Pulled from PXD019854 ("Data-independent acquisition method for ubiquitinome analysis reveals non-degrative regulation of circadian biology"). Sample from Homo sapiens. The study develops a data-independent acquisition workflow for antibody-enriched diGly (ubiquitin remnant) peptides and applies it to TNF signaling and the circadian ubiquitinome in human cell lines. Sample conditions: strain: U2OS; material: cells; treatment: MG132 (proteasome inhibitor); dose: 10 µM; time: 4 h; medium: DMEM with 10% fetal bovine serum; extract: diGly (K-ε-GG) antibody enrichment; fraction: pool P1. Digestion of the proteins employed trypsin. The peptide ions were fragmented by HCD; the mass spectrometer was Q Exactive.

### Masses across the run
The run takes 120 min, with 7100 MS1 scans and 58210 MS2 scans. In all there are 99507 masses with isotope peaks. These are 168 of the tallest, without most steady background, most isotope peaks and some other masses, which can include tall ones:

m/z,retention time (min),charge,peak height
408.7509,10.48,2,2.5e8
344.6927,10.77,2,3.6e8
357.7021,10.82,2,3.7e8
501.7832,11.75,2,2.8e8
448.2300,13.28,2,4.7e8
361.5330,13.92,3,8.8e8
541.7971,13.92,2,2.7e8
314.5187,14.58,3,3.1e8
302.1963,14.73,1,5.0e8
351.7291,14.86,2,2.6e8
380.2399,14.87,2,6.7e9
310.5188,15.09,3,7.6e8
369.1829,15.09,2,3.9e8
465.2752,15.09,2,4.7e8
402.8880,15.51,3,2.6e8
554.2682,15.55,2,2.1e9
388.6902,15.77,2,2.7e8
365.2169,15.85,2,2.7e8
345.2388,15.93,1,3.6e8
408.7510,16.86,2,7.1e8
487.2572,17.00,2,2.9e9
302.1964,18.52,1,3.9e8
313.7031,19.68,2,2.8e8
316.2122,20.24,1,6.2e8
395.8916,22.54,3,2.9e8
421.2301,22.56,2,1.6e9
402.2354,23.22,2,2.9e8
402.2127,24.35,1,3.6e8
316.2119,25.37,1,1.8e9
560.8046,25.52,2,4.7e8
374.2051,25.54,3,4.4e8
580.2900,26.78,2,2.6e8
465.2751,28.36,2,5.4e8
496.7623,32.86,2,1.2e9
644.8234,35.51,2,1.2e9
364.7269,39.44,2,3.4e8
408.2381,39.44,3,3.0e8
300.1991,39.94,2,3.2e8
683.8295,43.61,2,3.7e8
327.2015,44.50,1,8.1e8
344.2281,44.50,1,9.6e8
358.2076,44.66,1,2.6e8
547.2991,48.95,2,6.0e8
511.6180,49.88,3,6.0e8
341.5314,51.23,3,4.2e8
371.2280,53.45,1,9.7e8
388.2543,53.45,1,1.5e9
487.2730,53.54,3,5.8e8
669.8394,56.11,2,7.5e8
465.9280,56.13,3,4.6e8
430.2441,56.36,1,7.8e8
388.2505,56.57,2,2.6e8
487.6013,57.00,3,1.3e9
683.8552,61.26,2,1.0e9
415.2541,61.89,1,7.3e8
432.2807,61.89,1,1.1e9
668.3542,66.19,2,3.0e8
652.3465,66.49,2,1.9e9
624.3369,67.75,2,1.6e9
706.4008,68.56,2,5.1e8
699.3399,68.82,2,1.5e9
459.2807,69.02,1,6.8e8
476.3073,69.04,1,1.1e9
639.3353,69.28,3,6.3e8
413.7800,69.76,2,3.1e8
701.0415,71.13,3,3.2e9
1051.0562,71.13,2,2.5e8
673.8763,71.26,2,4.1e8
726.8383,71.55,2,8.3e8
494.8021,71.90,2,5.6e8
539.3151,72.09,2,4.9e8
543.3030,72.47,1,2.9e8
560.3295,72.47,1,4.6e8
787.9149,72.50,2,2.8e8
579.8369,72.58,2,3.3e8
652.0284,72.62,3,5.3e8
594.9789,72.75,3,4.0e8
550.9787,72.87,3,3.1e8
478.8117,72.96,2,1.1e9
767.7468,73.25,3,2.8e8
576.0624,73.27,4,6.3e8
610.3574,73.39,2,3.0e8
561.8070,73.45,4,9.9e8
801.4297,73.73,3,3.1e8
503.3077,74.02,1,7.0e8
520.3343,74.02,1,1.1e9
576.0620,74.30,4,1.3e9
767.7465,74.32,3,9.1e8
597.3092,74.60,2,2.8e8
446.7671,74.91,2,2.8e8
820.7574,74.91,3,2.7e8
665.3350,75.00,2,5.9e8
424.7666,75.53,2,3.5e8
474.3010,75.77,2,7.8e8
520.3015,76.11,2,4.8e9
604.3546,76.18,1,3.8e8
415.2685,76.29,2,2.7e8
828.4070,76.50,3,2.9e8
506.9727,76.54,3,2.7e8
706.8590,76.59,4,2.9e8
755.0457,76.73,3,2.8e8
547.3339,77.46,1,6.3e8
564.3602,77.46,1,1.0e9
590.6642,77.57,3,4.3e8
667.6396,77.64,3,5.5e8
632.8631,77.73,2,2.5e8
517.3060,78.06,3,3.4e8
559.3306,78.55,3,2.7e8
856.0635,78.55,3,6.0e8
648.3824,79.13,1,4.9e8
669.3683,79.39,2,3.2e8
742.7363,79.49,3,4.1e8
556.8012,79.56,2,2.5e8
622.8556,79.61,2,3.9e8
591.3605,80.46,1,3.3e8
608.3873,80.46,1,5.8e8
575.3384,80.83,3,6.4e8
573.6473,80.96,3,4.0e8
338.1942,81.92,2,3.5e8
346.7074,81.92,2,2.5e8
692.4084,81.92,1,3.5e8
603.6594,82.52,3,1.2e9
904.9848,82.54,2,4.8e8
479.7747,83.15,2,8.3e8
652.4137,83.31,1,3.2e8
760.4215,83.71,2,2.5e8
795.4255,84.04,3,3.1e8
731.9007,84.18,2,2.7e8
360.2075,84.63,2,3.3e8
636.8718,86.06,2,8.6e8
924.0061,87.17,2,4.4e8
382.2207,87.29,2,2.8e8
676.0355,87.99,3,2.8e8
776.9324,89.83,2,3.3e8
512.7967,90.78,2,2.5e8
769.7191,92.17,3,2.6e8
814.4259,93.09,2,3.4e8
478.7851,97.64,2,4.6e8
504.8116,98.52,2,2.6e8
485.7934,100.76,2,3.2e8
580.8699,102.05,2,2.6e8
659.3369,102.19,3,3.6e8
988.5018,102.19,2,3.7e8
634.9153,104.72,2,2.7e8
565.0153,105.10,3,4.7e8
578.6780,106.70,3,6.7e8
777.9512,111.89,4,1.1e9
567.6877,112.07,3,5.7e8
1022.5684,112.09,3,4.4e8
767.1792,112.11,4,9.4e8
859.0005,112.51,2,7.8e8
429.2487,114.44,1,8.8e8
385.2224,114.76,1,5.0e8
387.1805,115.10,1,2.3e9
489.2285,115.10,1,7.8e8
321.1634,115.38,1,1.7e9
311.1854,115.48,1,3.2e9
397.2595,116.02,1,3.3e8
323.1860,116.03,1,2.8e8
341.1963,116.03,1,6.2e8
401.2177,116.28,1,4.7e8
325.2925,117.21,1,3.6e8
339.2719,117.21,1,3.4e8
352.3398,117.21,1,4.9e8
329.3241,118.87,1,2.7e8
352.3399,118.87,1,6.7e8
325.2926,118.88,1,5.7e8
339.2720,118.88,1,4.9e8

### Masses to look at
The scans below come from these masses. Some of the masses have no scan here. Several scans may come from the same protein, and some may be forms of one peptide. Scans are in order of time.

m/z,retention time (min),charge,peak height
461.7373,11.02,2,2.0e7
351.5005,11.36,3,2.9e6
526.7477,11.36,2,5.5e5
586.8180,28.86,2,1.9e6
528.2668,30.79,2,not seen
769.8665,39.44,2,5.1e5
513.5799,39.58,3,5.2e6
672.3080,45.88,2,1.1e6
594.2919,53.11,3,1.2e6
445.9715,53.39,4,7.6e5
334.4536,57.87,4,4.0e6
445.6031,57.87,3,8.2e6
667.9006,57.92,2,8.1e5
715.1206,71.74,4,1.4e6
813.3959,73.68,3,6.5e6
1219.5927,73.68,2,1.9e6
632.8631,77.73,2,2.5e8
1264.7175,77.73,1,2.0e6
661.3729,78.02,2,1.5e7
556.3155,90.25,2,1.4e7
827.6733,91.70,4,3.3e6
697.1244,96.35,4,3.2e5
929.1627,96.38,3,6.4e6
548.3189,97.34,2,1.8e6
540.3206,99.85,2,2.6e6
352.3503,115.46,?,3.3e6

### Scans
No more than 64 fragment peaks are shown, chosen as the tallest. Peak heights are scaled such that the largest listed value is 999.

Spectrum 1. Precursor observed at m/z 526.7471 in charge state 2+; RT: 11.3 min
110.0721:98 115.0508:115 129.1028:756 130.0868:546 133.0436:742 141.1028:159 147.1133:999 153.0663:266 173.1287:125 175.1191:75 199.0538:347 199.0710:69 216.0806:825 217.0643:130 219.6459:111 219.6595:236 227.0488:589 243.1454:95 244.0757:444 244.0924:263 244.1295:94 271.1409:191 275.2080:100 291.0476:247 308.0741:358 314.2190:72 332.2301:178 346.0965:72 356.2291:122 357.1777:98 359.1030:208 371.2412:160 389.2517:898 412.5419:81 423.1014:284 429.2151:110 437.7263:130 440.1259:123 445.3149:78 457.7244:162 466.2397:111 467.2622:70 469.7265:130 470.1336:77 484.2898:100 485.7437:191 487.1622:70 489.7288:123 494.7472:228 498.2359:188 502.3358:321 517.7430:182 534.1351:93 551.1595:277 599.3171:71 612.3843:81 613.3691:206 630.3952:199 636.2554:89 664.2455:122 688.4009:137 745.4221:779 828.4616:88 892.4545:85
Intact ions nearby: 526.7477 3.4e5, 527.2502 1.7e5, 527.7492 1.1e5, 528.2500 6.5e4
Sequence: C(+57.02)M(+15.99)DQIK(+114.04)K
How sure: near certain
Source protein: Queuine tRNA-ribosyltransferase accessory subunit 2 (QTRT2, Q9H974)
Identified fragments: 129.1028 y1-H2O, 130.0868 y1-NH3, 133.0436 a1, 147.1133 y1, 244.0757 b2-CH4SO, 244.0924 internal DQ, 308.0741 b2, 356.2291 internal IK(+114.04), 357.1777 internal DQI, 359.1030 b3-CH4SO, 371.2412 y2-H2O, 389.2517 y2, 423.1014 b3, 437.7263 y6-H2O²⁺, 484.2898 internal QIK(+114.04), 487.1622 b4-CH4SO, 494.7472 precursor-CH4SO²⁺, 502.3358 y3, 517.7430 precursor-H2O²⁺, 534.1351 b4-NH3, 551.1595 b4, 599.3171 internal DQIK(+114.04), 612.3843 y4-H2O, 613.3691 y4-NH3, 630.3952 y4, 664.2455 b5, 745.4221 y5, 828.4616 y6-CH4SO, 892.4545 y6

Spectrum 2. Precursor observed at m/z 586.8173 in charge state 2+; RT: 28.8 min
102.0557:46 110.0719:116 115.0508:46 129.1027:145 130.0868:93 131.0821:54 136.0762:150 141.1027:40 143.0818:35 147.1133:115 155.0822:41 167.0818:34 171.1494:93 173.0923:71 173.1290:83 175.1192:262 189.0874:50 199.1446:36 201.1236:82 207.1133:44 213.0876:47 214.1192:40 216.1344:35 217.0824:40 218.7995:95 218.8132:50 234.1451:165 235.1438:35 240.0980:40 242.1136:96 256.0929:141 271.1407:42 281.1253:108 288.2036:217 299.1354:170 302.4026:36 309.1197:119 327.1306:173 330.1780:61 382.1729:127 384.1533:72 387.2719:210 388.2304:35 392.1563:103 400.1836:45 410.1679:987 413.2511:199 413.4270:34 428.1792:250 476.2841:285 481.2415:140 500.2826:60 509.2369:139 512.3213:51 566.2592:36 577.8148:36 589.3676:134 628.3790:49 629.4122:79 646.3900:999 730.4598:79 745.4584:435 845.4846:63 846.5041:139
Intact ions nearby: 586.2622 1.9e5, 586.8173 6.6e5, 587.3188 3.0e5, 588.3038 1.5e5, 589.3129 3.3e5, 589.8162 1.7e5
Sequence: (-17.03)-QGSATVGLK(+114.04)SK
How sure: near certain
Source protein: Proteasome subunit alpha type-1 (PSMA1, P25786)
Identified fragments: 129.1027 y1-H2O, 130.0868 y1-NH3, 147.1133 y1, 155.0822 internal AT-H2O, 173.0923 internal AT, 173.1290 internal TV-CO, 201.1236 internal TV, 216.1344 y2-H2O, 234.1451 y2, 256.0929 b3, 299.1354 a4, 309.1197 b4-H2O, 327.1306 b4, 330.1780 internal K(+114.04)S, 400.1836 a5, 410.1679 b5-H2O, 413.2511 internal GLK(+114.04), 428.1792 b5, 476.2841 y3, 500.2826 internal GLK(+114.04)S, 509.2369 b6-H2O, 512.3213 internal VGLK(+114.04), 566.2592 b7-H2O, 577.8148 precursor-H2O²⁺, 589.3676 y4, 628.3790 y5-H2O, 646.3900 y5, 745.4584 y6, 846.5041 y7

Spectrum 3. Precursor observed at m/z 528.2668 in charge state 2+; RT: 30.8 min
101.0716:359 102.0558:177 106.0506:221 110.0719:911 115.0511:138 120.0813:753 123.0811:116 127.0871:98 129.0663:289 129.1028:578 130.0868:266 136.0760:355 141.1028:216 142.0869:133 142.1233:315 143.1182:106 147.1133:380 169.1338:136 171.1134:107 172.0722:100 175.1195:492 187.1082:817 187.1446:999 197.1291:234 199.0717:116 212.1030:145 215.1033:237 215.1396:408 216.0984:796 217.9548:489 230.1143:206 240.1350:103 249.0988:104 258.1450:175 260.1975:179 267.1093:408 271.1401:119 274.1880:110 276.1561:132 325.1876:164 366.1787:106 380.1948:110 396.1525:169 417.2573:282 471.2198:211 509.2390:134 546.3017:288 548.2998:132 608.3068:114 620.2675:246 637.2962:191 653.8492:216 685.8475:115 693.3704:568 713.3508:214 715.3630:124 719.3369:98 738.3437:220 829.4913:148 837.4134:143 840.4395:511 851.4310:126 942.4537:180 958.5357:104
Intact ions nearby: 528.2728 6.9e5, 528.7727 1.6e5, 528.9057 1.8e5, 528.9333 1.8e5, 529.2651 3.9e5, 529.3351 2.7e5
Sequence: TNFFEK(+114.04)R
How sure: near certain
Source protein: Ribonucleoside-diphosphate reductase subunit M2 (RRM2, P31350) (or a close relative)
Identified fragments: 102.0558 imm. E, 120.0813 imm. F, 175.1195 y1, 199.0717 b2-NH3, 216.0984 b2, 417.2573 y2, 546.3017 y3, 693.3704 y4, 840.4395 y5

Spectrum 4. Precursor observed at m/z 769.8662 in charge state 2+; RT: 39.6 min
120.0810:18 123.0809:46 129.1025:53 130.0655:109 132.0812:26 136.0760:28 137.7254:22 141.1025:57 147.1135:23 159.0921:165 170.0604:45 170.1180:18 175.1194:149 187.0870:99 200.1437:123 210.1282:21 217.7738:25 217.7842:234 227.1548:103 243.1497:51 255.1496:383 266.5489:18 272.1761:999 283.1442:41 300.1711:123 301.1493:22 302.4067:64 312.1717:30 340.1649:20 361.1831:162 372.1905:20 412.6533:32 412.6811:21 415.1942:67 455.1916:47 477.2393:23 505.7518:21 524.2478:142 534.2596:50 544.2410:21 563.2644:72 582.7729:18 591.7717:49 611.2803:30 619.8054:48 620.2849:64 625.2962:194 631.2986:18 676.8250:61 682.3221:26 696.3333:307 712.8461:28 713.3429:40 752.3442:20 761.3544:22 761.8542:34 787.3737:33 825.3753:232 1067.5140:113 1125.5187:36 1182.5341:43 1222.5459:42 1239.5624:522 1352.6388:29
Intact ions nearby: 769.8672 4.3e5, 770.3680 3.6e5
Sequence: WIGDK(+114.04)EATYGER
How sure: near certain
Source protein: Ribonucleoside-diphosphate reductase subunit M2 (RRM2, P31350)
Identified fragments: 136.0760 imm. Y, 159.0921 imm. W, 175.1194 y1, 272.1761 a2, 300.1711 b2, 361.1831 y3, 372.1905 internal K(+114.04)E, 415.1942 internal GDK(+114.04), 524.2478 y4, 534.2596 y8²⁺, 544.2410 internal GDK(+114.04)E, 582.7729 y9-H2O²⁺, 591.7717 y9²⁺, 611.2803 y10-H2O²⁺, 620.2849 y10²⁺, 625.2962 y5, 676.8250 y11²⁺, 696.3333 y6, 761.3544 precursor-NH3²⁺, 761.8542 precursor-NH3²⁺ 13C, 825.3753 y7, 1067.5140 y8, 1182.5341 y9, 1222.5459 y10-NH3, 1239.5624 y10, 1352.6388 y11

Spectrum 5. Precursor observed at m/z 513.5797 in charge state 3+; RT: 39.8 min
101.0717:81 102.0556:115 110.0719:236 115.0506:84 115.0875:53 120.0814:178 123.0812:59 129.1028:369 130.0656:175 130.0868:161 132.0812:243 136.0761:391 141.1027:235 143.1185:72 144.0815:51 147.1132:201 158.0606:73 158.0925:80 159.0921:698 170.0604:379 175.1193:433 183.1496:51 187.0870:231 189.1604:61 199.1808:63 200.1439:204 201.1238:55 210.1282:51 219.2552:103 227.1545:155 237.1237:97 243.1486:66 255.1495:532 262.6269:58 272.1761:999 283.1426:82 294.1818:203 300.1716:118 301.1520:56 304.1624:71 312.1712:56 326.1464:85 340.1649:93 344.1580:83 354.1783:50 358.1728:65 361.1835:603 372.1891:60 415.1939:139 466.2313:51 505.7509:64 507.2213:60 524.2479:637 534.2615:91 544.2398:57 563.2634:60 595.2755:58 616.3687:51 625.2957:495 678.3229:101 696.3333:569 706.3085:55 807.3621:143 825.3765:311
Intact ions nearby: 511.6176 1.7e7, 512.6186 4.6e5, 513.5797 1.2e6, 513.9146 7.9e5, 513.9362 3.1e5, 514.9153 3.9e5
Same neutral mass as scan 4, at another charge and at about the same time. Recurring here: that scan's b2, y1, y3, y4, y5, y6, y7 and y8²⁺.
Sequence: WIGDK(+114.04)EATYGER
How sure: near certain
Source protein: Ribonucleoside-diphosphate reductase subunit M2 (RRM2, P31350)
Identified fragments: 102.0556 imm. E, 136.0761 imm. Y, 158.0925 y1-NH3, 159.0921 imm. W, 175.1193 y1, 262.6269 y4²⁺, 272.1761 a2, 300.1716 b2, 304.1624 y2, 344.1580 y3-NH3, 354.1783 internal K(+114.04)E-H2O, 358.1728 internal DK(+114.04), 361.1835 y3, 372.1891 internal K(+114.04)E, 415.1939 internal GDK(+114.04), 507.2213 y4-NH3, 524.2479 y4, 534.2615 y8²⁺, 544.2398 internal GDK(+114.04)E, 625.2957 y5, 678.3229 y6-H2O, 696.3333 y6, 807.3621 y7-H2O, 825.3765 y7

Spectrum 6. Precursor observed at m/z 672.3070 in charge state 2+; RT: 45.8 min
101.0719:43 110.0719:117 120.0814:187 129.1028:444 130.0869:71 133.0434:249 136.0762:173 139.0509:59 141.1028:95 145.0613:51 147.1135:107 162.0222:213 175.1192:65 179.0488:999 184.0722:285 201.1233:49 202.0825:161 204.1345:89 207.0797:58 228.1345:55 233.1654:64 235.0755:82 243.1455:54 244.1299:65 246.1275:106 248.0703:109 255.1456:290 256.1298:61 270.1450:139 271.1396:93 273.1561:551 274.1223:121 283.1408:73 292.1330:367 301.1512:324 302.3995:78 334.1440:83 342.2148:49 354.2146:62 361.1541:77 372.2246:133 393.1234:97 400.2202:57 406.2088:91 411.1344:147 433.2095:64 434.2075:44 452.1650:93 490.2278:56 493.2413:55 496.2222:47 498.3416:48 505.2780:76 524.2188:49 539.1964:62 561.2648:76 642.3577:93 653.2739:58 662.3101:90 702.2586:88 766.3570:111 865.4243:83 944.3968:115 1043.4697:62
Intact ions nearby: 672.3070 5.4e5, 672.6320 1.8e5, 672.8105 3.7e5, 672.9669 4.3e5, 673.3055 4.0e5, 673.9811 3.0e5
Sequence: GSGVVK(+114.04)YSC(+57.02)LC(+57.02)
How sure: near certain
Source protein: E3 ubiquitin-protein ligase TRIM32 (TRIM32, Q13049)
Identified fragments: 133.0434 imm. C(cam), 136.0762 imm. Y, 145.0613 b2, 179.0488 y1, 184.0722 b3-H2O, 202.0825 b3, 244.1299 internal SGV, 273.1561 a4, 274.1223 y2-H2O, 283.1408 b4-H2O, 292.1330 y2, 301.1512 b4, 361.1541 internal SC(+57.02)L, 372.2246 a5, 393.1234 internal YSC(+57.02)-H2O, 400.2202 b5, 411.1344 internal YSC(+57.02), 452.1650 y3, 493.2413 internal K(+114.04)YS, 505.2780 internal VK(+114.04)Y, 524.2188 internal YSC(+57.02)L, 539.1964 y4, 642.3577 b6, 653.2739 internal K(+114.04)YSC(+57.02), 702.2586 y5, 944.3968 y6, 1043.4697 y7

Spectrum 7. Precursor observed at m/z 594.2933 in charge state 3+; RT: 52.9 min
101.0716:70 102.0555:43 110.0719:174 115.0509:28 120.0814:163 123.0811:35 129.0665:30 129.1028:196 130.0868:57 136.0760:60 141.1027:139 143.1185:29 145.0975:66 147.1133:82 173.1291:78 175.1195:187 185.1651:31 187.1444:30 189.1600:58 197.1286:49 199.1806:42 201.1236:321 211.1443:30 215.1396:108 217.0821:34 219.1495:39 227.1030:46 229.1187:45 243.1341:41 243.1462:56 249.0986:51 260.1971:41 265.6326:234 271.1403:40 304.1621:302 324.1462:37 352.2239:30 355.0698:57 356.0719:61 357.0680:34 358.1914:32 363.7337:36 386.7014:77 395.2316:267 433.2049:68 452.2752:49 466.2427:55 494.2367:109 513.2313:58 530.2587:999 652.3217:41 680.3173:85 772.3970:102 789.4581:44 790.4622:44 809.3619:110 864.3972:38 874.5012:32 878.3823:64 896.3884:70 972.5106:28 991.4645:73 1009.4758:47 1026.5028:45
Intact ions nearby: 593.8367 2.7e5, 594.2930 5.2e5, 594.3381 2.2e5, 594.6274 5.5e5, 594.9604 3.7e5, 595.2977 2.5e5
Sequence: DIQHWESLK(+114.04)PEER
How sure: near certain
Source protein: Ribonucleoside-diphosphate reductase subunit M2 (RRM2, P31350)
Identified fragments: 101.0716 imm. Q, 102.0555 imm. E, 110.0719 imm. H, 175.1195 y1, 201.1236 a2, 217.0821 internal ES, 227.1030 internal PE, 229.1187 b2, 265.6326 y4²⁺, 304.1621 y2, 324.1462 internal HW, 386.7014 y5²⁺, 433.2049 y3, 466.2427 a4, 494.2367 b4, 513.2313 y4-NH3, 530.2587 y4, 652.3217 a5, 680.3173 b5, 772.3970 y5, 809.3619 b6, 878.3823 b7-H2O, 896.3884 b7, 972.5106 y7, 991.4645 b8-H2O, 1009.4758 b8

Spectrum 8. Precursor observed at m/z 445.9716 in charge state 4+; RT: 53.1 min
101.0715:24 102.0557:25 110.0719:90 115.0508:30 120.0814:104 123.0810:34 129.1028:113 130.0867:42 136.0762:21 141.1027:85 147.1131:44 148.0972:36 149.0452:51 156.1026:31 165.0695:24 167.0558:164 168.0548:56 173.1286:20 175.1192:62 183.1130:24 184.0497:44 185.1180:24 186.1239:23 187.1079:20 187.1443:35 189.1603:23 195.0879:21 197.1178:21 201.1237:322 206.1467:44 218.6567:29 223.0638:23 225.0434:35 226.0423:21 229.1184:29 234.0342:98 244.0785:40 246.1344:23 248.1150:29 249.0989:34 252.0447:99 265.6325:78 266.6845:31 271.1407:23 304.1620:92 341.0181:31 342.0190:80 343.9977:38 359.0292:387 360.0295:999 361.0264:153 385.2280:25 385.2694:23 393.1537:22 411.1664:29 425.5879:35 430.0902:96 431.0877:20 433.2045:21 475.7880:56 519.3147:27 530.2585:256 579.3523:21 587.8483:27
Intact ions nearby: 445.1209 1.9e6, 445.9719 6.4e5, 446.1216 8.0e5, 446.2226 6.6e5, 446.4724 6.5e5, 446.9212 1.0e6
Same neutral mass as scan 7, in a different charge state and at about the same time. Recurring here: that scan's b2, y1, y2, y3, y4 and y4²⁺.
Sequence: DIQHWESLK(+114.04)PEER
How sure: very likely
Source protein: Ribonucleoside-diphosphate reductase subunit M2 (RRM2, P31350)
Identified fragments: 101.0715 imm. Q, 102.0557 imm. E, 110.0719 imm. H, 175.1192 y1, 201.1237 a2, 229.1184 b2, 265.6325 y4²⁺, 304.1620 y2, 433.2045 y3, 530.2585 y4

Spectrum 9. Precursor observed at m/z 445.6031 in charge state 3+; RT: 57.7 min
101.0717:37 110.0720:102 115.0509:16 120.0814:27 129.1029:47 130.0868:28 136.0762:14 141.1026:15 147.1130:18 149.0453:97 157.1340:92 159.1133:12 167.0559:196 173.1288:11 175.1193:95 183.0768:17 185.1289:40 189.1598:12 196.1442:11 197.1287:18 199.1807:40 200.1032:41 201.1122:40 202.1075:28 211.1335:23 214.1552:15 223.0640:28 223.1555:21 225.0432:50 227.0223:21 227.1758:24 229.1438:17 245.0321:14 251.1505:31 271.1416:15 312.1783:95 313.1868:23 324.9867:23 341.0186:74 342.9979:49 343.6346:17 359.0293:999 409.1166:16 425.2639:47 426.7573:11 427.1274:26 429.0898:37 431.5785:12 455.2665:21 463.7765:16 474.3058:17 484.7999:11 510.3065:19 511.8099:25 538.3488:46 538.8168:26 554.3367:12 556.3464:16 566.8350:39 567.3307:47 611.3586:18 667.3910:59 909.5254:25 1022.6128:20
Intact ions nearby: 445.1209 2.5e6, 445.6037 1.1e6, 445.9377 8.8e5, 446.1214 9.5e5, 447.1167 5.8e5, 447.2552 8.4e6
Sequence: LAQLK(+114.04)ELIHR
How sure: near certain
Source protein: Queuine tRNA-ribosyltransferase accessory subunit 2 (QTRT2, Q9H974)
Identified fragments: 101.0717 imm. Q, 110.0720 imm. H, 157.1340 a2, 175.1193 y1, 185.1289 b2, 312.1783 y2, 313.1868 b3, 425.2639 y3, 455.2665 y6²⁺, 511.8099 y7²⁺, 538.3488 y4, 566.8350 y8-H2O²⁺, 567.3307 y8-NH3²⁺, 611.3586 y9²⁺, 667.3910 y5, 909.5254 y6, 1022.6128 y7

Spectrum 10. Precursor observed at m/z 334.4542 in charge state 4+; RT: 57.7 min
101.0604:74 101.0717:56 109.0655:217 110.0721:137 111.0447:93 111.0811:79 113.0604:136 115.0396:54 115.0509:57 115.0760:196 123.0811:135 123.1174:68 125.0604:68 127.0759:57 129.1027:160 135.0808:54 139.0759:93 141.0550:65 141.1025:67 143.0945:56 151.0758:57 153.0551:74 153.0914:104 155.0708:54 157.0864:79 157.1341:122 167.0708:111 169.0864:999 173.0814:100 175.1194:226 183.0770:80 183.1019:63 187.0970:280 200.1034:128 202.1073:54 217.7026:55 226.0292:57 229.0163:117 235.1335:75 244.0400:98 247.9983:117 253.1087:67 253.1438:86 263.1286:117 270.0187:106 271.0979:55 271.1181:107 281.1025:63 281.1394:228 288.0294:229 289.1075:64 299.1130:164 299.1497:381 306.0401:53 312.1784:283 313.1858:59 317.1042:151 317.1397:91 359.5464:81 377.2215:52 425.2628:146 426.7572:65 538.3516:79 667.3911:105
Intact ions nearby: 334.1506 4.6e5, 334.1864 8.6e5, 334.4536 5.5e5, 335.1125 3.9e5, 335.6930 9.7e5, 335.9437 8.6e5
Same neutral mass as scan 9, at another charge and at about the same time. Recurring here: that scan's b3, y1, y2, y3, y4 and y5.
Sequence: LAQLK(+114.04)ELIHR
How sure: very likely
Source protein: Queuine tRNA-ribosyltransferase accessory subunit 2 (QTRT2, Q9H974)
Identified fragments: 101.0717 imm. Q, 110.0721 imm. H, 157.1341 a2, 175.1194 y1, 312.1784 y2, 313.1858 b3, 425.2628 y3, 538.3516 y4, 667.3911 y5

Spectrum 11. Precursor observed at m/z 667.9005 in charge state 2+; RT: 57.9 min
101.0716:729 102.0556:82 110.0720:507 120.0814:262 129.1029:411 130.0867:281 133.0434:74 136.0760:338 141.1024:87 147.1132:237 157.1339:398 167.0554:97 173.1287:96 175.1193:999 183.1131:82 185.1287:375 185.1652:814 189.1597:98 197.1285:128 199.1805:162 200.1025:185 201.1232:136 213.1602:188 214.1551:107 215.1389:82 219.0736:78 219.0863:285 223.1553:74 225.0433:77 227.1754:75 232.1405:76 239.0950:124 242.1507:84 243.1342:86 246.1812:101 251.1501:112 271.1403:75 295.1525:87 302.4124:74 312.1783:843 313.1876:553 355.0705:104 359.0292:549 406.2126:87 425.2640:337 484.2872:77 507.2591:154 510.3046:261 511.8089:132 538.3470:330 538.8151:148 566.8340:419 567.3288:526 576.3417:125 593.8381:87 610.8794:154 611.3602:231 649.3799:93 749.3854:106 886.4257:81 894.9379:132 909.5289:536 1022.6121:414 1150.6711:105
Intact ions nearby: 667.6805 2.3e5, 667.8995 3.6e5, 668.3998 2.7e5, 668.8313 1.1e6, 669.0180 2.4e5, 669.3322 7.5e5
The same neutral mass as scan 9, at another charge and at about the same time. Recurring here: scan 9's y1, y2, y3, y4, y6, y7, y7²⁺ and y9²⁺.
Sequence: LAQLK(+114.04)ELIHR
How sure: near certain
Source protein: Queuine tRNA-ribosyltransferase accessory subunit 2 (QTRT2, Q9H974)
Identified fragments: 101.0716 imm. Q, 102.0556 imm. E, 110.0720 imm. H, 157.1339 a2, 175.1193 y1, 185.1287 b2, 199.1805 internal LI-CO, 200.1025 internal AQ, 214.1551 internal QL-CO, 215.1389 internal EL-CO, 223.1553 internal IH-CO, 227.1754 internal LI, 242.1507 internal QL, 243.1342 internal EL, 251.1501 internal IH, 295.1525 y2-NH3, 312.1783 y2, 313.1876 b3, 425.2640 y3, 484.2872 internal QLK(+114.04), 511.8089 y7²⁺, 538.3470 y4, 566.8340 y8-H2O²⁺, 567.3288 y8-NH3²⁺, 611.3602 y9²⁺, 649.3799 y5-H2O, 909.5289 y6, 1022.6121 y7, 1150.6711 y8

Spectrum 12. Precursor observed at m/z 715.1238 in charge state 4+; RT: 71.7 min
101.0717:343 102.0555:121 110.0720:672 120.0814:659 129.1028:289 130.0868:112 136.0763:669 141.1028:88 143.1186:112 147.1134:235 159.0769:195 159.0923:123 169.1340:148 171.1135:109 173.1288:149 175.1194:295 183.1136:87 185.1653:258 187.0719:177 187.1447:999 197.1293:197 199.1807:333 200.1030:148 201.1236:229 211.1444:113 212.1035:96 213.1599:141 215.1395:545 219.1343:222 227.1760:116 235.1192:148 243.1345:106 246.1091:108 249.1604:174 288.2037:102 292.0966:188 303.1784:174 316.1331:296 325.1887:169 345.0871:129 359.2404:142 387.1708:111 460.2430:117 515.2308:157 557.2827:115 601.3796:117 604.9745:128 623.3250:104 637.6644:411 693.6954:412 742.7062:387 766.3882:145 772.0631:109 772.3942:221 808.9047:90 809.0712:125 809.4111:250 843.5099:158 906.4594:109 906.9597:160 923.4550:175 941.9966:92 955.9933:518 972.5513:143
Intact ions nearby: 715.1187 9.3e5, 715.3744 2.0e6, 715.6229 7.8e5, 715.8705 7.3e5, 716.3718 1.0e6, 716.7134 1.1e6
Sequence: TGSAPHLTHHTLHNIHGVPAM(+15.99)AQLTLS
How sure: likely
Source protein: Queuine tRNA-ribosyltransferase accessory subunit 2 (QTRT2, Q9H974), if the peptide is right
Identified fragments: 101.0717 imm. Q, 110.0720 imm. H, 159.0769 b2, 201.1236 y2-H2O, 219.1343 y2, 246.1091 b3, 316.1331 internal PAM(+15.99), 325.1887 internal GVPA, 387.1708 internal PAM(+15.99)A, 515.2308 internal PAM(+15.99)AQ, 637.6644 b18³⁺, 693.6954 b20³⁺, 742.7062 b21³⁺, 766.3882 b22³⁺, 809.0712 b23³⁺, 809.4111 b15²⁺, 906.4594 b17²⁺, 906.9597 b17²⁺ 13C, 955.9933 b18²⁺

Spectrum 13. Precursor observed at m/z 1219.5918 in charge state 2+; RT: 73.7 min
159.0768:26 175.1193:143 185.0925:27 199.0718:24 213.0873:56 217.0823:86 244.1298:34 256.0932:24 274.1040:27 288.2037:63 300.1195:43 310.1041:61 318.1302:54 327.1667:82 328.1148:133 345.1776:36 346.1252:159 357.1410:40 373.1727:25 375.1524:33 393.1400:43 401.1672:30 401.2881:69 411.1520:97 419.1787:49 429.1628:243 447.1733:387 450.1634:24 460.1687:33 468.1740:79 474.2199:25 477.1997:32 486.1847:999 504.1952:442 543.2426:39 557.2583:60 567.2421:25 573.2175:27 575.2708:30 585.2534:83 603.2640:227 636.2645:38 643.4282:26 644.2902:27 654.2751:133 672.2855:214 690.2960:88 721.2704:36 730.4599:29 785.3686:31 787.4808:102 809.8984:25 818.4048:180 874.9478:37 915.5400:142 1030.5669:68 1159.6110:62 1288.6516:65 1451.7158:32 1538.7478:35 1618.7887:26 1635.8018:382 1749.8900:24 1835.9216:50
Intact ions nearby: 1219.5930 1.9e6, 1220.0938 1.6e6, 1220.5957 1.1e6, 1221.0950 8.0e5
Sequence: (+42.01)-STDTGVSLPSYEEDQGSK(+114.04)LIR
How sure: near certain
Source protein: HIG1 domain family member 1A, mitochondrial (HIGD1A, Q9Y241)
Identified fragments: 159.0768 internal TG, 175.1193 y1, 185.0925 internal PS, 199.0718 internal TD-H2O, 213.0873 b2-H2O, 217.0823 internal TD, 244.1298 internal GVS, 256.0932 internal DTG-H2O, 274.1040 internal DTG, 288.2037 y2, 318.1302 a3, 328.1148 b3-H2O, 345.1776 internal TGVS, 346.1252 b3, 373.1727 internal DTGV, 375.1524 internal TDTG, 401.2881 y3, 419.1787 a4, 429.1628 b4-H2O, 447.1733 b4, 477.1997 internal PSYE, 486.1847 b5-H2O, 504.1952 b5, 575.2708 a6, 585.2534 b6-H2O, 603.2640 b6, 643.4282 y4, 672.2855 b7-H2O, 690.2960 b7, 721.2704 internal PSYEED, 730.4599 y5, 785.3686 b8-H2O, 787.4808 y6, 809.8984 y13-NH3²⁺, 818.4048 y13²⁺, 874.9478 y14²⁺, 915.5400 y7, 1030.5669 y8, 1159.6110 y9, 1288.6516 y10, 1451.7158 y11, 1538.7478 y12, 1618.7887 y13-NH3, 1635.8018 y13, 1835.9216 y15

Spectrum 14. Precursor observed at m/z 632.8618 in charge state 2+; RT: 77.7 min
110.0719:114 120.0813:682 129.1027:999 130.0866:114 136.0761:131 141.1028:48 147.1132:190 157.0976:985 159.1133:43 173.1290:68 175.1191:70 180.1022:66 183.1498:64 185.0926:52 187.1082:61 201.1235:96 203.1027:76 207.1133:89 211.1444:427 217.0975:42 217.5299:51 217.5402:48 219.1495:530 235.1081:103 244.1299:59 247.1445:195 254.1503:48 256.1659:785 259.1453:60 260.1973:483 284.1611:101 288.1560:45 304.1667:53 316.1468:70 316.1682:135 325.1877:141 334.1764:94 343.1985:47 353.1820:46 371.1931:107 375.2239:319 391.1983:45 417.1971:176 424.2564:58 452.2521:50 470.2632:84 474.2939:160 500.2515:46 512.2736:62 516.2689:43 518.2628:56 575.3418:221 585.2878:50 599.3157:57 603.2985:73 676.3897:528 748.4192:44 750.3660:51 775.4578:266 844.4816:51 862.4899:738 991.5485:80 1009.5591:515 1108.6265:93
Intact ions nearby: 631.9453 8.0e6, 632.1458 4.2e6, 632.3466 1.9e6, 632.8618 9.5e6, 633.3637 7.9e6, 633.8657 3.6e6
Sequence: GVVFSVTTVDLK
How sure: near certain
Source protein: Chloride intracellular channel protein 4 (CLIC4, Q9Y696)
Identified fragments: 120.0813 imm. F, 129.1027 a2, 130.0866 y1-NH3, 147.1132 y1, 157.0976 b2, 159.1133 internal SV-CO, 173.1290 internal VT-CO, 185.0926 internal TT-H2O, 187.1082 internal SV, 201.1235 internal VT, 203.1027 internal TT, 207.1133 internal FS-CO, 217.0975 internal FS-H2O, 219.1495 internal VF-CO, 235.1081 internal FS, 247.1445 internal VF, 256.1659 b3, 260.1973 y2, 288.1560 internal SVT, 316.1682 internal VFS-H2O, 334.1764 internal VFS, 375.2239 y3, 417.1971 internal TTVD, 474.2939 y4, 575.3418 y5, 676.3897 y6, 775.4578 y7, 844.4816 y8-H2O, 862.4899 y8, 991.5485 y9-H2O, 1009.5591 y9, 1108.6265 y10

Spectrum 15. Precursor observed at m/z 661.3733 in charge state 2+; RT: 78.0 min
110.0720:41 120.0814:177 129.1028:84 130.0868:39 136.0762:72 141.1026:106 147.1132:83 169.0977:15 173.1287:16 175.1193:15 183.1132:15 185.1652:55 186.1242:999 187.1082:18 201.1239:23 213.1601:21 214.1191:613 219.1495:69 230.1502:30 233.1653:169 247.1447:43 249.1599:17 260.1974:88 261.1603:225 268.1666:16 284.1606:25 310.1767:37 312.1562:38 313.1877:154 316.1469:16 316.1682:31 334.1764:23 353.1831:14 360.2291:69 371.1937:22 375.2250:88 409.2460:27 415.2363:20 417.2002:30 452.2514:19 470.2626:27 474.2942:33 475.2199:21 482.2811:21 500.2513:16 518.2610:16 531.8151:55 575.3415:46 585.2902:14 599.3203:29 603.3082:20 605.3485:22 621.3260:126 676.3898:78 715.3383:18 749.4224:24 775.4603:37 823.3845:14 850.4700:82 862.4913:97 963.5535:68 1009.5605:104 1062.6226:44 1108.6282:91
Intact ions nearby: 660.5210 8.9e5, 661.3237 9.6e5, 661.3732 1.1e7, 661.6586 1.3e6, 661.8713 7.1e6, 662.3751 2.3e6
Compared with scan 14, this peptide measures about 57.02 Da heavier. The peaks in common include scan 14's y3, y4, y5, y6, y7, y8, y9 and y10. Moved by the same mass: that scan's b2 to 214.1191, b3 to 313.1877.
Sequence: (+57.02)-GVVFSVTTVDLK
How sure: likely
Source protein: Chloride intracellular channel protein 4 (CLIC4, Q9Y696), if the peptide is right
Identified fragments: 120.0814 imm. F, 129.1028 y1-H2O, 130.0868 y1-NH3, 147.1132 y1, 169.0977 internal SV-H2O, 173.1287 internal VT-CO, 183.1132 internal VT-H2O, 186.1242 a2, 187.1082 internal SV, 201.1239 internal VT, 214.1191 b2, 219.1495 internal VF-CO, 247.1447 internal VF, 260.1974 y2, 313.1877 b3, 316.1682 internal VFS-H2O, 334.1764 internal VFS, 375.2250 y3, 417.2002 internal TTVD, 474.2942 y4, 575.3415 y5, 676.3898 y6, 775.4603 y7, 862.4913 y8, 1009.5605 y9, 1108.6282 y10

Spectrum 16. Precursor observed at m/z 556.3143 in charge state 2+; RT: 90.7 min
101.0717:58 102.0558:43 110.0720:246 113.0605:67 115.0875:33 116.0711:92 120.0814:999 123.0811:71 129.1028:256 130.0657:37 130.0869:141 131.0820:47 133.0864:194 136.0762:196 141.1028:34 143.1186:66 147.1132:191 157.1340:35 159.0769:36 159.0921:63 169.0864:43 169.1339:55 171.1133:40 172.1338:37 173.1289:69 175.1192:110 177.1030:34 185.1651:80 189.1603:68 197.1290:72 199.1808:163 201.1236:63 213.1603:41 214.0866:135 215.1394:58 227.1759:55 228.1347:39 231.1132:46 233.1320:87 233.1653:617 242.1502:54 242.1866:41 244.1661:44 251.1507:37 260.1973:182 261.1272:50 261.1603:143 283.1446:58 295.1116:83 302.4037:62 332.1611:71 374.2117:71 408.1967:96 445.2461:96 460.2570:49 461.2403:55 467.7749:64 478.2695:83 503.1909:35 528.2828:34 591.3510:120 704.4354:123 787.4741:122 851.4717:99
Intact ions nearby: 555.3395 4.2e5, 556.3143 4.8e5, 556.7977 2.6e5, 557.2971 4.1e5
Sequence: LFM(+15.99)ILW(+31.99)LK
How sure: very likely
Source protein: Chloride intracellular channel protein 4 (CLIC4, Q9Y696) (or a close relative)
Identified fragments: 120.0814 imm. F, 129.1028 y1-H2O, 130.0869 y1-NH3, 147.1132 y1, 159.0921 imm. W, 199.1808 internal IL-CO, 227.1759 internal IL, 233.1320 internal M(+15.99)I-CO, 233.1653 a2, 242.1866 y2-H2O, 260.1973 y2, 261.1272 internal M(+15.99)I, 261.1603 b2, 295.1116 internal FM(+15.99), 332.1611 internal LW(+31.99), 374.2117 internal M(+15.99)IL, 408.1967 b3, 445.2461 internal ILW(+31.99), 460.2570 y3-H2O, 461.2403 y3-NH3, 478.2695 y3, 591.3510 y4, 704.4354 y5, 787.4741 y6-CH4SO, 851.4717 y6

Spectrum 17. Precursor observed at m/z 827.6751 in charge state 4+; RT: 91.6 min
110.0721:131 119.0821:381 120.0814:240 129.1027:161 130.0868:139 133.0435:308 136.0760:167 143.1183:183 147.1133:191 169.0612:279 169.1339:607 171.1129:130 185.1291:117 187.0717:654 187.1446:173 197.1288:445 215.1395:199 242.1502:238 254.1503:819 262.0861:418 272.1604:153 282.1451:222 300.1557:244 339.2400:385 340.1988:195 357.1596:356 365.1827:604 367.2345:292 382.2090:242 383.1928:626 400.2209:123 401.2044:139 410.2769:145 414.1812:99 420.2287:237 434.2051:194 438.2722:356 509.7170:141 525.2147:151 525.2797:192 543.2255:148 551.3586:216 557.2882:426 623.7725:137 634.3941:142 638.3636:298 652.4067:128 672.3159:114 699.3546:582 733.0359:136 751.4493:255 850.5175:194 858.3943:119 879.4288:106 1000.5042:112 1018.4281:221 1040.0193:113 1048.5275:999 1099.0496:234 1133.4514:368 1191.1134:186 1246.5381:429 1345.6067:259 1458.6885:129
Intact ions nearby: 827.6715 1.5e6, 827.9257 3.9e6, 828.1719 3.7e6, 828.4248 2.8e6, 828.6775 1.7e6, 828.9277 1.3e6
Sequence: EGLTC(+57.02)PVGIALTPK(+114.04)GQLLVLDC(+57.02)WDHC(+57.02)IK
How sure: near certain
Source protein: E3 ubiquitin-protein ligase TRIM32 (TRIM32, Q13049)
Identified fragments: 110.0721 imm. H, 129.1027 y1-H2O, 130.0868 y1-NH3, 133.0435 imm. C(cam), 143.1183 internal GL-CO, 147.1133 y1, 169.0612 b2-H2O, 169.1339 internal PV-CO, 171.1129 internal GL, 185.1291 internal IA, 187.0717 b2, 187.1446 internal LT-CO, 197.1288 internal PV, 215.1395 internal LT, 242.1502 internal QL, 254.1503 internal PVG, 262.0861 internal TC(+57.02), 272.1604 a3, 282.1451 b3-H2O, 300.1557 b3, 340.1988 internal PK(+114.04), 357.1596 internal C(+57.02)PV, 367.2345 internal PVGI, 383.1928 b4-H2O, 401.2044 b4, 414.1812 internal C(+57.02)PVG, 420.2287 y3, 438.2722 internal PVGIA, 509.7170 y7²⁺, 525.2797 internal PK(+114.04)GQ, 543.2255 b5-H2O, 551.3586 internal PVGIAL, 557.2882 y4, 623.7725 y9²⁺, 638.3636 internal PK(+114.04)GQL, 672.3159 y5, 699.3546 y16³⁺, 733.0359 y17³⁺, 751.4493 internal PK(+114.04)GQLL, 858.3943 y6, 1018.4281 y7, 1040.0193 y16-NH3²⁺, 1048.5275 y16²⁺, 1099.0496 y17²⁺, 1133.4514 y8, 1191.1134 y19²⁺, 1246.5381 y9, 1345.6067 y10, 1458.6885 y11

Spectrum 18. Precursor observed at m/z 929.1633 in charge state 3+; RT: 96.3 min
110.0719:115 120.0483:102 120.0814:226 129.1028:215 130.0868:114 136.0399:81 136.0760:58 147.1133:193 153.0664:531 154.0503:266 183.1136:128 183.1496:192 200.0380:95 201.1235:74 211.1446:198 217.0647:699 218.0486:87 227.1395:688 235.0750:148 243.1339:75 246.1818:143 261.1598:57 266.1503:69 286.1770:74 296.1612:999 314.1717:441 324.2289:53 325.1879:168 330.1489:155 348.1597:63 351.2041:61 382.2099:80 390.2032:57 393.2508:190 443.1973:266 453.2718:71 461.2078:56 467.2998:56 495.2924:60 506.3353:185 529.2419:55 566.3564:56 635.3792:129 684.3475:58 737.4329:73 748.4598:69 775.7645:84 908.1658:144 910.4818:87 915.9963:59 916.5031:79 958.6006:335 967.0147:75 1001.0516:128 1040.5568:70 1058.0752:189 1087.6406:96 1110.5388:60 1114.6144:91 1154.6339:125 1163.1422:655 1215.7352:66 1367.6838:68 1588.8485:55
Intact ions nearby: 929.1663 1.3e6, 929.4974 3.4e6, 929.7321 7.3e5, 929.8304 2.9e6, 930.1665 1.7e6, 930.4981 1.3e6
Sequence: (+42.01)-ALSM(+15.99)PLNGLK(+114.04)EEDKEPLIELFVK
How sure: near certain
Source protein: Chloride intracellular channel protein 4 (CLIC4, Q9Y696)
Identified fragments: 120.0814 imm. F, 129.1028 y1-H2O, 130.0868 y1-NH3, 147.1133 y1, 183.1136 internal LS-H2O, 183.1496 internal PL-CO, 201.1235 internal LS, 211.1446 internal PL, 217.0647 internal SM(+15.99)-H2O, 227.1395 b2, 235.0750 internal SM(+15.99), 243.1339 internal IE, 246.1818 y2, 261.1598 internal LF, 286.1770 a3, 296.1612 b3-H2O, 314.1717 b3, 324.2289 internal PLI, 325.1879 internal PLN, 330.1489 internal LSM(+15.99)-H2O, 348.1597 internal LSM(+15.99), 382.2099 internal PLNG, 390.2032 internal ELF, 393.2508 y3, 443.1973 b4-H2O, 453.2718 internal EPLI, 461.2078 b4, 495.2924 internal PLNGL, 506.3353 y4, 566.3564 internal PLIEL, 635.3792 y5, 737.4329 internal PLNGLK(+114.04), 748.4598 y6, 915.9963 y14²⁺, 916.5031 y14²⁺ 13C, 958.6006 y8, 1001.0516 y16²⁺, 1058.0752 y17²⁺, 1087.6406 y9, 1114.6144 y18²⁺, 1154.6339 y19-NH3²⁺, 1163.1422 y19²⁺, 1215.7352 y10, 1588.8485 y13

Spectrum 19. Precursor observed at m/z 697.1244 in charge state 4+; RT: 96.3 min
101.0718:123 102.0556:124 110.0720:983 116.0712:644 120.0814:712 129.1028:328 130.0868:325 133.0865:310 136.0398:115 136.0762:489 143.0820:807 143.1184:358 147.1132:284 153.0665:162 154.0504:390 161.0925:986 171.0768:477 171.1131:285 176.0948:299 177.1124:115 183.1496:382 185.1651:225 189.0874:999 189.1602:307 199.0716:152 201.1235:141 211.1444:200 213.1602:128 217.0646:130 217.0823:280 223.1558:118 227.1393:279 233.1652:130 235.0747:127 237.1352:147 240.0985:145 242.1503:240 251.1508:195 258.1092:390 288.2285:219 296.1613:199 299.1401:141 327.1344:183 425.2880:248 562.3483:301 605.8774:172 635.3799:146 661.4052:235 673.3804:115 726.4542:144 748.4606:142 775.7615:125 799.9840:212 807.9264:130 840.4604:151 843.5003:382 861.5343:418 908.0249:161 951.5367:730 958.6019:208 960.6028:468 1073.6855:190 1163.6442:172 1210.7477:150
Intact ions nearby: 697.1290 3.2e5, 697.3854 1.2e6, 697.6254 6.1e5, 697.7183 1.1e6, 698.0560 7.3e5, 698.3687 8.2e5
Same neutral mass as scan 18, in a different charge state and at about the same time. A modification may sit on another residue here, which would move the fragments between the two sites. Recurring here: scan 18's b2, y1, y5, y6 and y8.
Sequence: (+42.01)-ALSM(+15.99)PLNGLKEEDK(+114.04)EPLIELFVK
How sure: likely
Lower-ranked matches: (+42.01)-ALSM(+15.99)PLNGLK(+114.04)EEDKEPLIELFVK, long shot
The fragments leave the site open.
Source protein: Chloride intracellular channel protein 4 (CLIC4, Q9Y696)
Identified fragments, taking the likeliest candidate: 102.0556 imm. E, 120.0814 imm. F, 129.1028 y1-H2O, 130.0868 y1-NH3, 147.1132 y1, 227.1393 b2, 296.1613 b3-H2O, 635.3799 y5, 748.4606 y6, 775.7615 y19³⁺, 958.6019 y8

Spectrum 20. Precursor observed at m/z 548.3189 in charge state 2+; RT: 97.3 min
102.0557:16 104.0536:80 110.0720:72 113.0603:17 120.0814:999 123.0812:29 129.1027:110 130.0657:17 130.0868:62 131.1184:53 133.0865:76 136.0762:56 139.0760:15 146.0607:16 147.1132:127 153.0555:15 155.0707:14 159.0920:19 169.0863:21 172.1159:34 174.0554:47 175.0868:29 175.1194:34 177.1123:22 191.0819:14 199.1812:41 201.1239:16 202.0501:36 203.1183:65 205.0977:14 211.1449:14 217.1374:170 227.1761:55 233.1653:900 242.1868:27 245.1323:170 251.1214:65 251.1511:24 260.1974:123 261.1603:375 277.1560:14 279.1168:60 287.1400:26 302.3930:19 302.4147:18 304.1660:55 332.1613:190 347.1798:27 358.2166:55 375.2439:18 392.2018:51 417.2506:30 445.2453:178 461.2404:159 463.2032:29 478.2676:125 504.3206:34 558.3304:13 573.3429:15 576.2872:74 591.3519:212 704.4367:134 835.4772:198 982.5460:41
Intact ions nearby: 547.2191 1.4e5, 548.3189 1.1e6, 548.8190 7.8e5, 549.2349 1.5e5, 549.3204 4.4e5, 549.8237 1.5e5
Against scan 16, the neutral mass is about 15.99 Da lighter. Shared peaks include scan 16's b2, y1, y2, y3, y4 and y5. Moved by the same mass: scan 16's b3 to 392.2018, y6 to 835.4772.
Sequence: LFMILW(+31.99)LK
How sure: very likely
Source protein: Chloride intracellular channel protein 4 (CLIC4, Q9Y696) (or a close relative)
Identified fragments: 104.0536 imm. M, 120.0814 imm. F, 129.1027 y1-H2O, 130.0868 y1-NH3, 147.1132 y1, 159.0920 imm. W, 199.1812 internal IL-CO, 217.1374 internal MI-CO, 227.1761 internal IL, 233.1653 a2, 242.1868 y2-H2O, 245.1323 internal MI, 251.1214 internal FM-CO, 260.1974 y2, 261.1603 b2, 279.1168 internal FM, 304.1660 internal LW(+31.99)-CO, 332.1613 internal LW(+31.99), 358.2166 internal MIL, 392.2018 b3, 445.2453 internal ILW(+31.99), 461.2404 y3-NH3, 478.2676 y3, 558.3304 internal ILW(+31.99)L, 573.3429 y4-H2O, 576.2872 internal MILW(+31.99), 591.3519 y4, 704.4367 y5, 835.4772 y6, 982.5460 y7

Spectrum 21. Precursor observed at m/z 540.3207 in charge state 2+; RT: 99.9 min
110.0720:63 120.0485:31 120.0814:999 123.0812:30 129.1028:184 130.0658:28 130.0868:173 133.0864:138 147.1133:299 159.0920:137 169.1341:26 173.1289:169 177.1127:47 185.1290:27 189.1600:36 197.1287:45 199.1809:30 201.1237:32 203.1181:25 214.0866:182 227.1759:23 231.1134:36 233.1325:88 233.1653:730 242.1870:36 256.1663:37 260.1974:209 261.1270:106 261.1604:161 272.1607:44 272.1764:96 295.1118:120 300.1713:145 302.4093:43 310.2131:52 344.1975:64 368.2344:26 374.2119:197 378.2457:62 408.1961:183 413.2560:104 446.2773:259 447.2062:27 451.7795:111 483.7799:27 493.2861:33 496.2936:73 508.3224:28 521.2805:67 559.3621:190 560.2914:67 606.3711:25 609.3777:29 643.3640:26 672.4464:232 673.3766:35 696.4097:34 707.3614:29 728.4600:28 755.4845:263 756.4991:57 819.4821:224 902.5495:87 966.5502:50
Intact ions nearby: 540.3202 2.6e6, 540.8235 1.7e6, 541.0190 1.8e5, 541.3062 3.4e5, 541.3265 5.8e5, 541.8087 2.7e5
Against scan 16, this peptide measures about 31.99 Da lighter. Shared peaks include scan 16's b2, b3, y1 and y2. Shifted by that mass: that scan's y3 to 446.2773, y4 to 559.3621, y5 to 672.4464, y6 to 819.4821.
Sequence: LFM(+15.99)ILWLK
How sure: near certain
Source protein: Chloride intracellular channel protein 4 (CLIC4, Q9Y696) (or a close relative)
Identified fragments: 120.0814 imm. F, 129.1028 y1-H2O, 130.0868 y1-NH3, 147.1133 y1, 159.0920 imm. W, 199.1809 internal IL-CO, 227.1759 internal IL, 233.1325 internal M(+15.99)I-CO, 233.1653 a2, 242.1870 y2-H2O, 260.1974 y2, 261.1270 internal M(+15.99)I, 261.1604 b2, 272.1764 internal LW-CO, 295.1118 internal FM(+15.99), 300.1713 internal LW, 344.1975 b3-CH4SO, 374.2119 internal M(+15.99)IL, 408.1961 b3, 413.2560 internal ILW, 446.2773 y3, 451.7795 y7-CH4SO²⁺, 483.7799 y7²⁺, 493.2861 a4, 508.3224 precursor-CH4SO²⁺, 521.2805 b4, 559.3621 y4, 560.2914 internal M(+15.99)ILW, 672.4464 y5, 755.4845 y6-CH4SO, 819.4821 y6, 902.5495 y7-CH4SO, 966.5502 y7

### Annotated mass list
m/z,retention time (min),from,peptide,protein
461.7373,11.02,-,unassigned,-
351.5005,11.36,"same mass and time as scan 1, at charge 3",C(+57.02)M(+15.99)DQIK(+114.04)K,QTRT2
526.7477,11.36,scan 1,C(+57.02)M(+15.99)DQIK(+114.04)K,QTRT2
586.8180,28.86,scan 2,(-17.03)-QGSATVGLK(+114.04)SK,PSMA1
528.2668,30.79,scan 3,TNFFEK(+114.04)R,RRM2 (or a close relative)
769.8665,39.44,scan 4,WIGDK(+114.04)EATYGER,RRM2
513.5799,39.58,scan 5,WIGDK(+114.04)EATYGER,RRM2
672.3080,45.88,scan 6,GSGVVK(+114.04)YSC(+57.02)LC(+57.02),TRIM32
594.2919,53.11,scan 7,DIQHWESLK(+114.04)PEER,RRM2
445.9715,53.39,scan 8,DIQHWESLK(+114.04)PEER,RRM2
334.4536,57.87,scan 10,LAQLK(+114.04)ELIHR,QTRT2
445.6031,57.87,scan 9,LAQLK(+114.04)ELIHR,QTRT2
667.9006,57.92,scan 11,LAQLK(+114.04)ELIHR,QTRT2
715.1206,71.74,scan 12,TGSAPHLTHHTLHNIHGVPAM(+15.99)AQLTLS (uncertain),"QTRT2, if the peptide is right"
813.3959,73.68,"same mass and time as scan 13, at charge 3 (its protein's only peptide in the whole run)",(+42.01)-STDTGVSLPSYEEDQGSK(+114.04)LIR,HIGD1A (rests on one peptide)
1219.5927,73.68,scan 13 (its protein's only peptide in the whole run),(+42.01)-STDTGVSLPSYEEDQGSK(+114.04)LIR,HIGD1A (rests on one peptide)
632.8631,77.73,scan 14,GVVFSVTTVDLK,CLIC4
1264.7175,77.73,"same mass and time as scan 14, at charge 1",GVVFSVTTVDLK,CLIC4
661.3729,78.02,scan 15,(+57.02)-GVVFSVTTVDLK (uncertain),"CLIC4, if the peptide is right"
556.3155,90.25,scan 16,LFM(+15.99)ILW(+31.99)LK,CLIC4 (or a close relative)
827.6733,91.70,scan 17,EGLTC(+57.02)PVGIALTPK(+114.04)GQLLVLDC(+57.02)WDHC(+57.02)IK,TRIM32
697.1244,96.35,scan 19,(+42.01)-ALSM(+15.99)PLNGLKEEDK(+114.04)EPLIELFVK (site uncertain),CLIC4
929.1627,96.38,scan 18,(+42.01)-ALSM(+15.99)PLNGLK(+114.04)EEDKEPLIELFVK,CLIC4
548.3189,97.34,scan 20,LFMILW(+31.99)LK,CLIC4 (or a close relative)
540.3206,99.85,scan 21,LFM(+15.99)ILWLK,CLIC4 (or a close relative)
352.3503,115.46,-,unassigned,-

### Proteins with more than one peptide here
- Scans 1, 9, 10 and 11: 2 peptides of Queuine tRNA-ribosyltransferase accessory subunit 2 (QTRT2, Q9H974). These scans cover residues 312-318 and 403-412 of its 415 residues. Scan 12 may belong here too.
- Scans 3, 4, 5, 7 and 8: 3 peptides of Ribonucleoside-diphosphate reductase subunit M2 (RRM2, P31350). These scans cover residues 112-124, 213-224 and 359-365 of its 389 residues. 1 of the peptides could also come from a close relative.
- Scans 6 and 17: 2 peptides of E3 ubiquitin-protein ligase TRIM32 (TRIM32, Q13049). These scans cover residues 501-511 and 614-641 of its 653 residues.
- Scans 14, 16, 18, 19, 20 and 21: 3 peptides of Chloride intracellular channel protein 4 (CLIC4, Q9Y696). These scans cover residues 2-24 and 41-60 of its 253 residues. 1 of the peptides could also come from a close relative. Scan 15 may belong here too.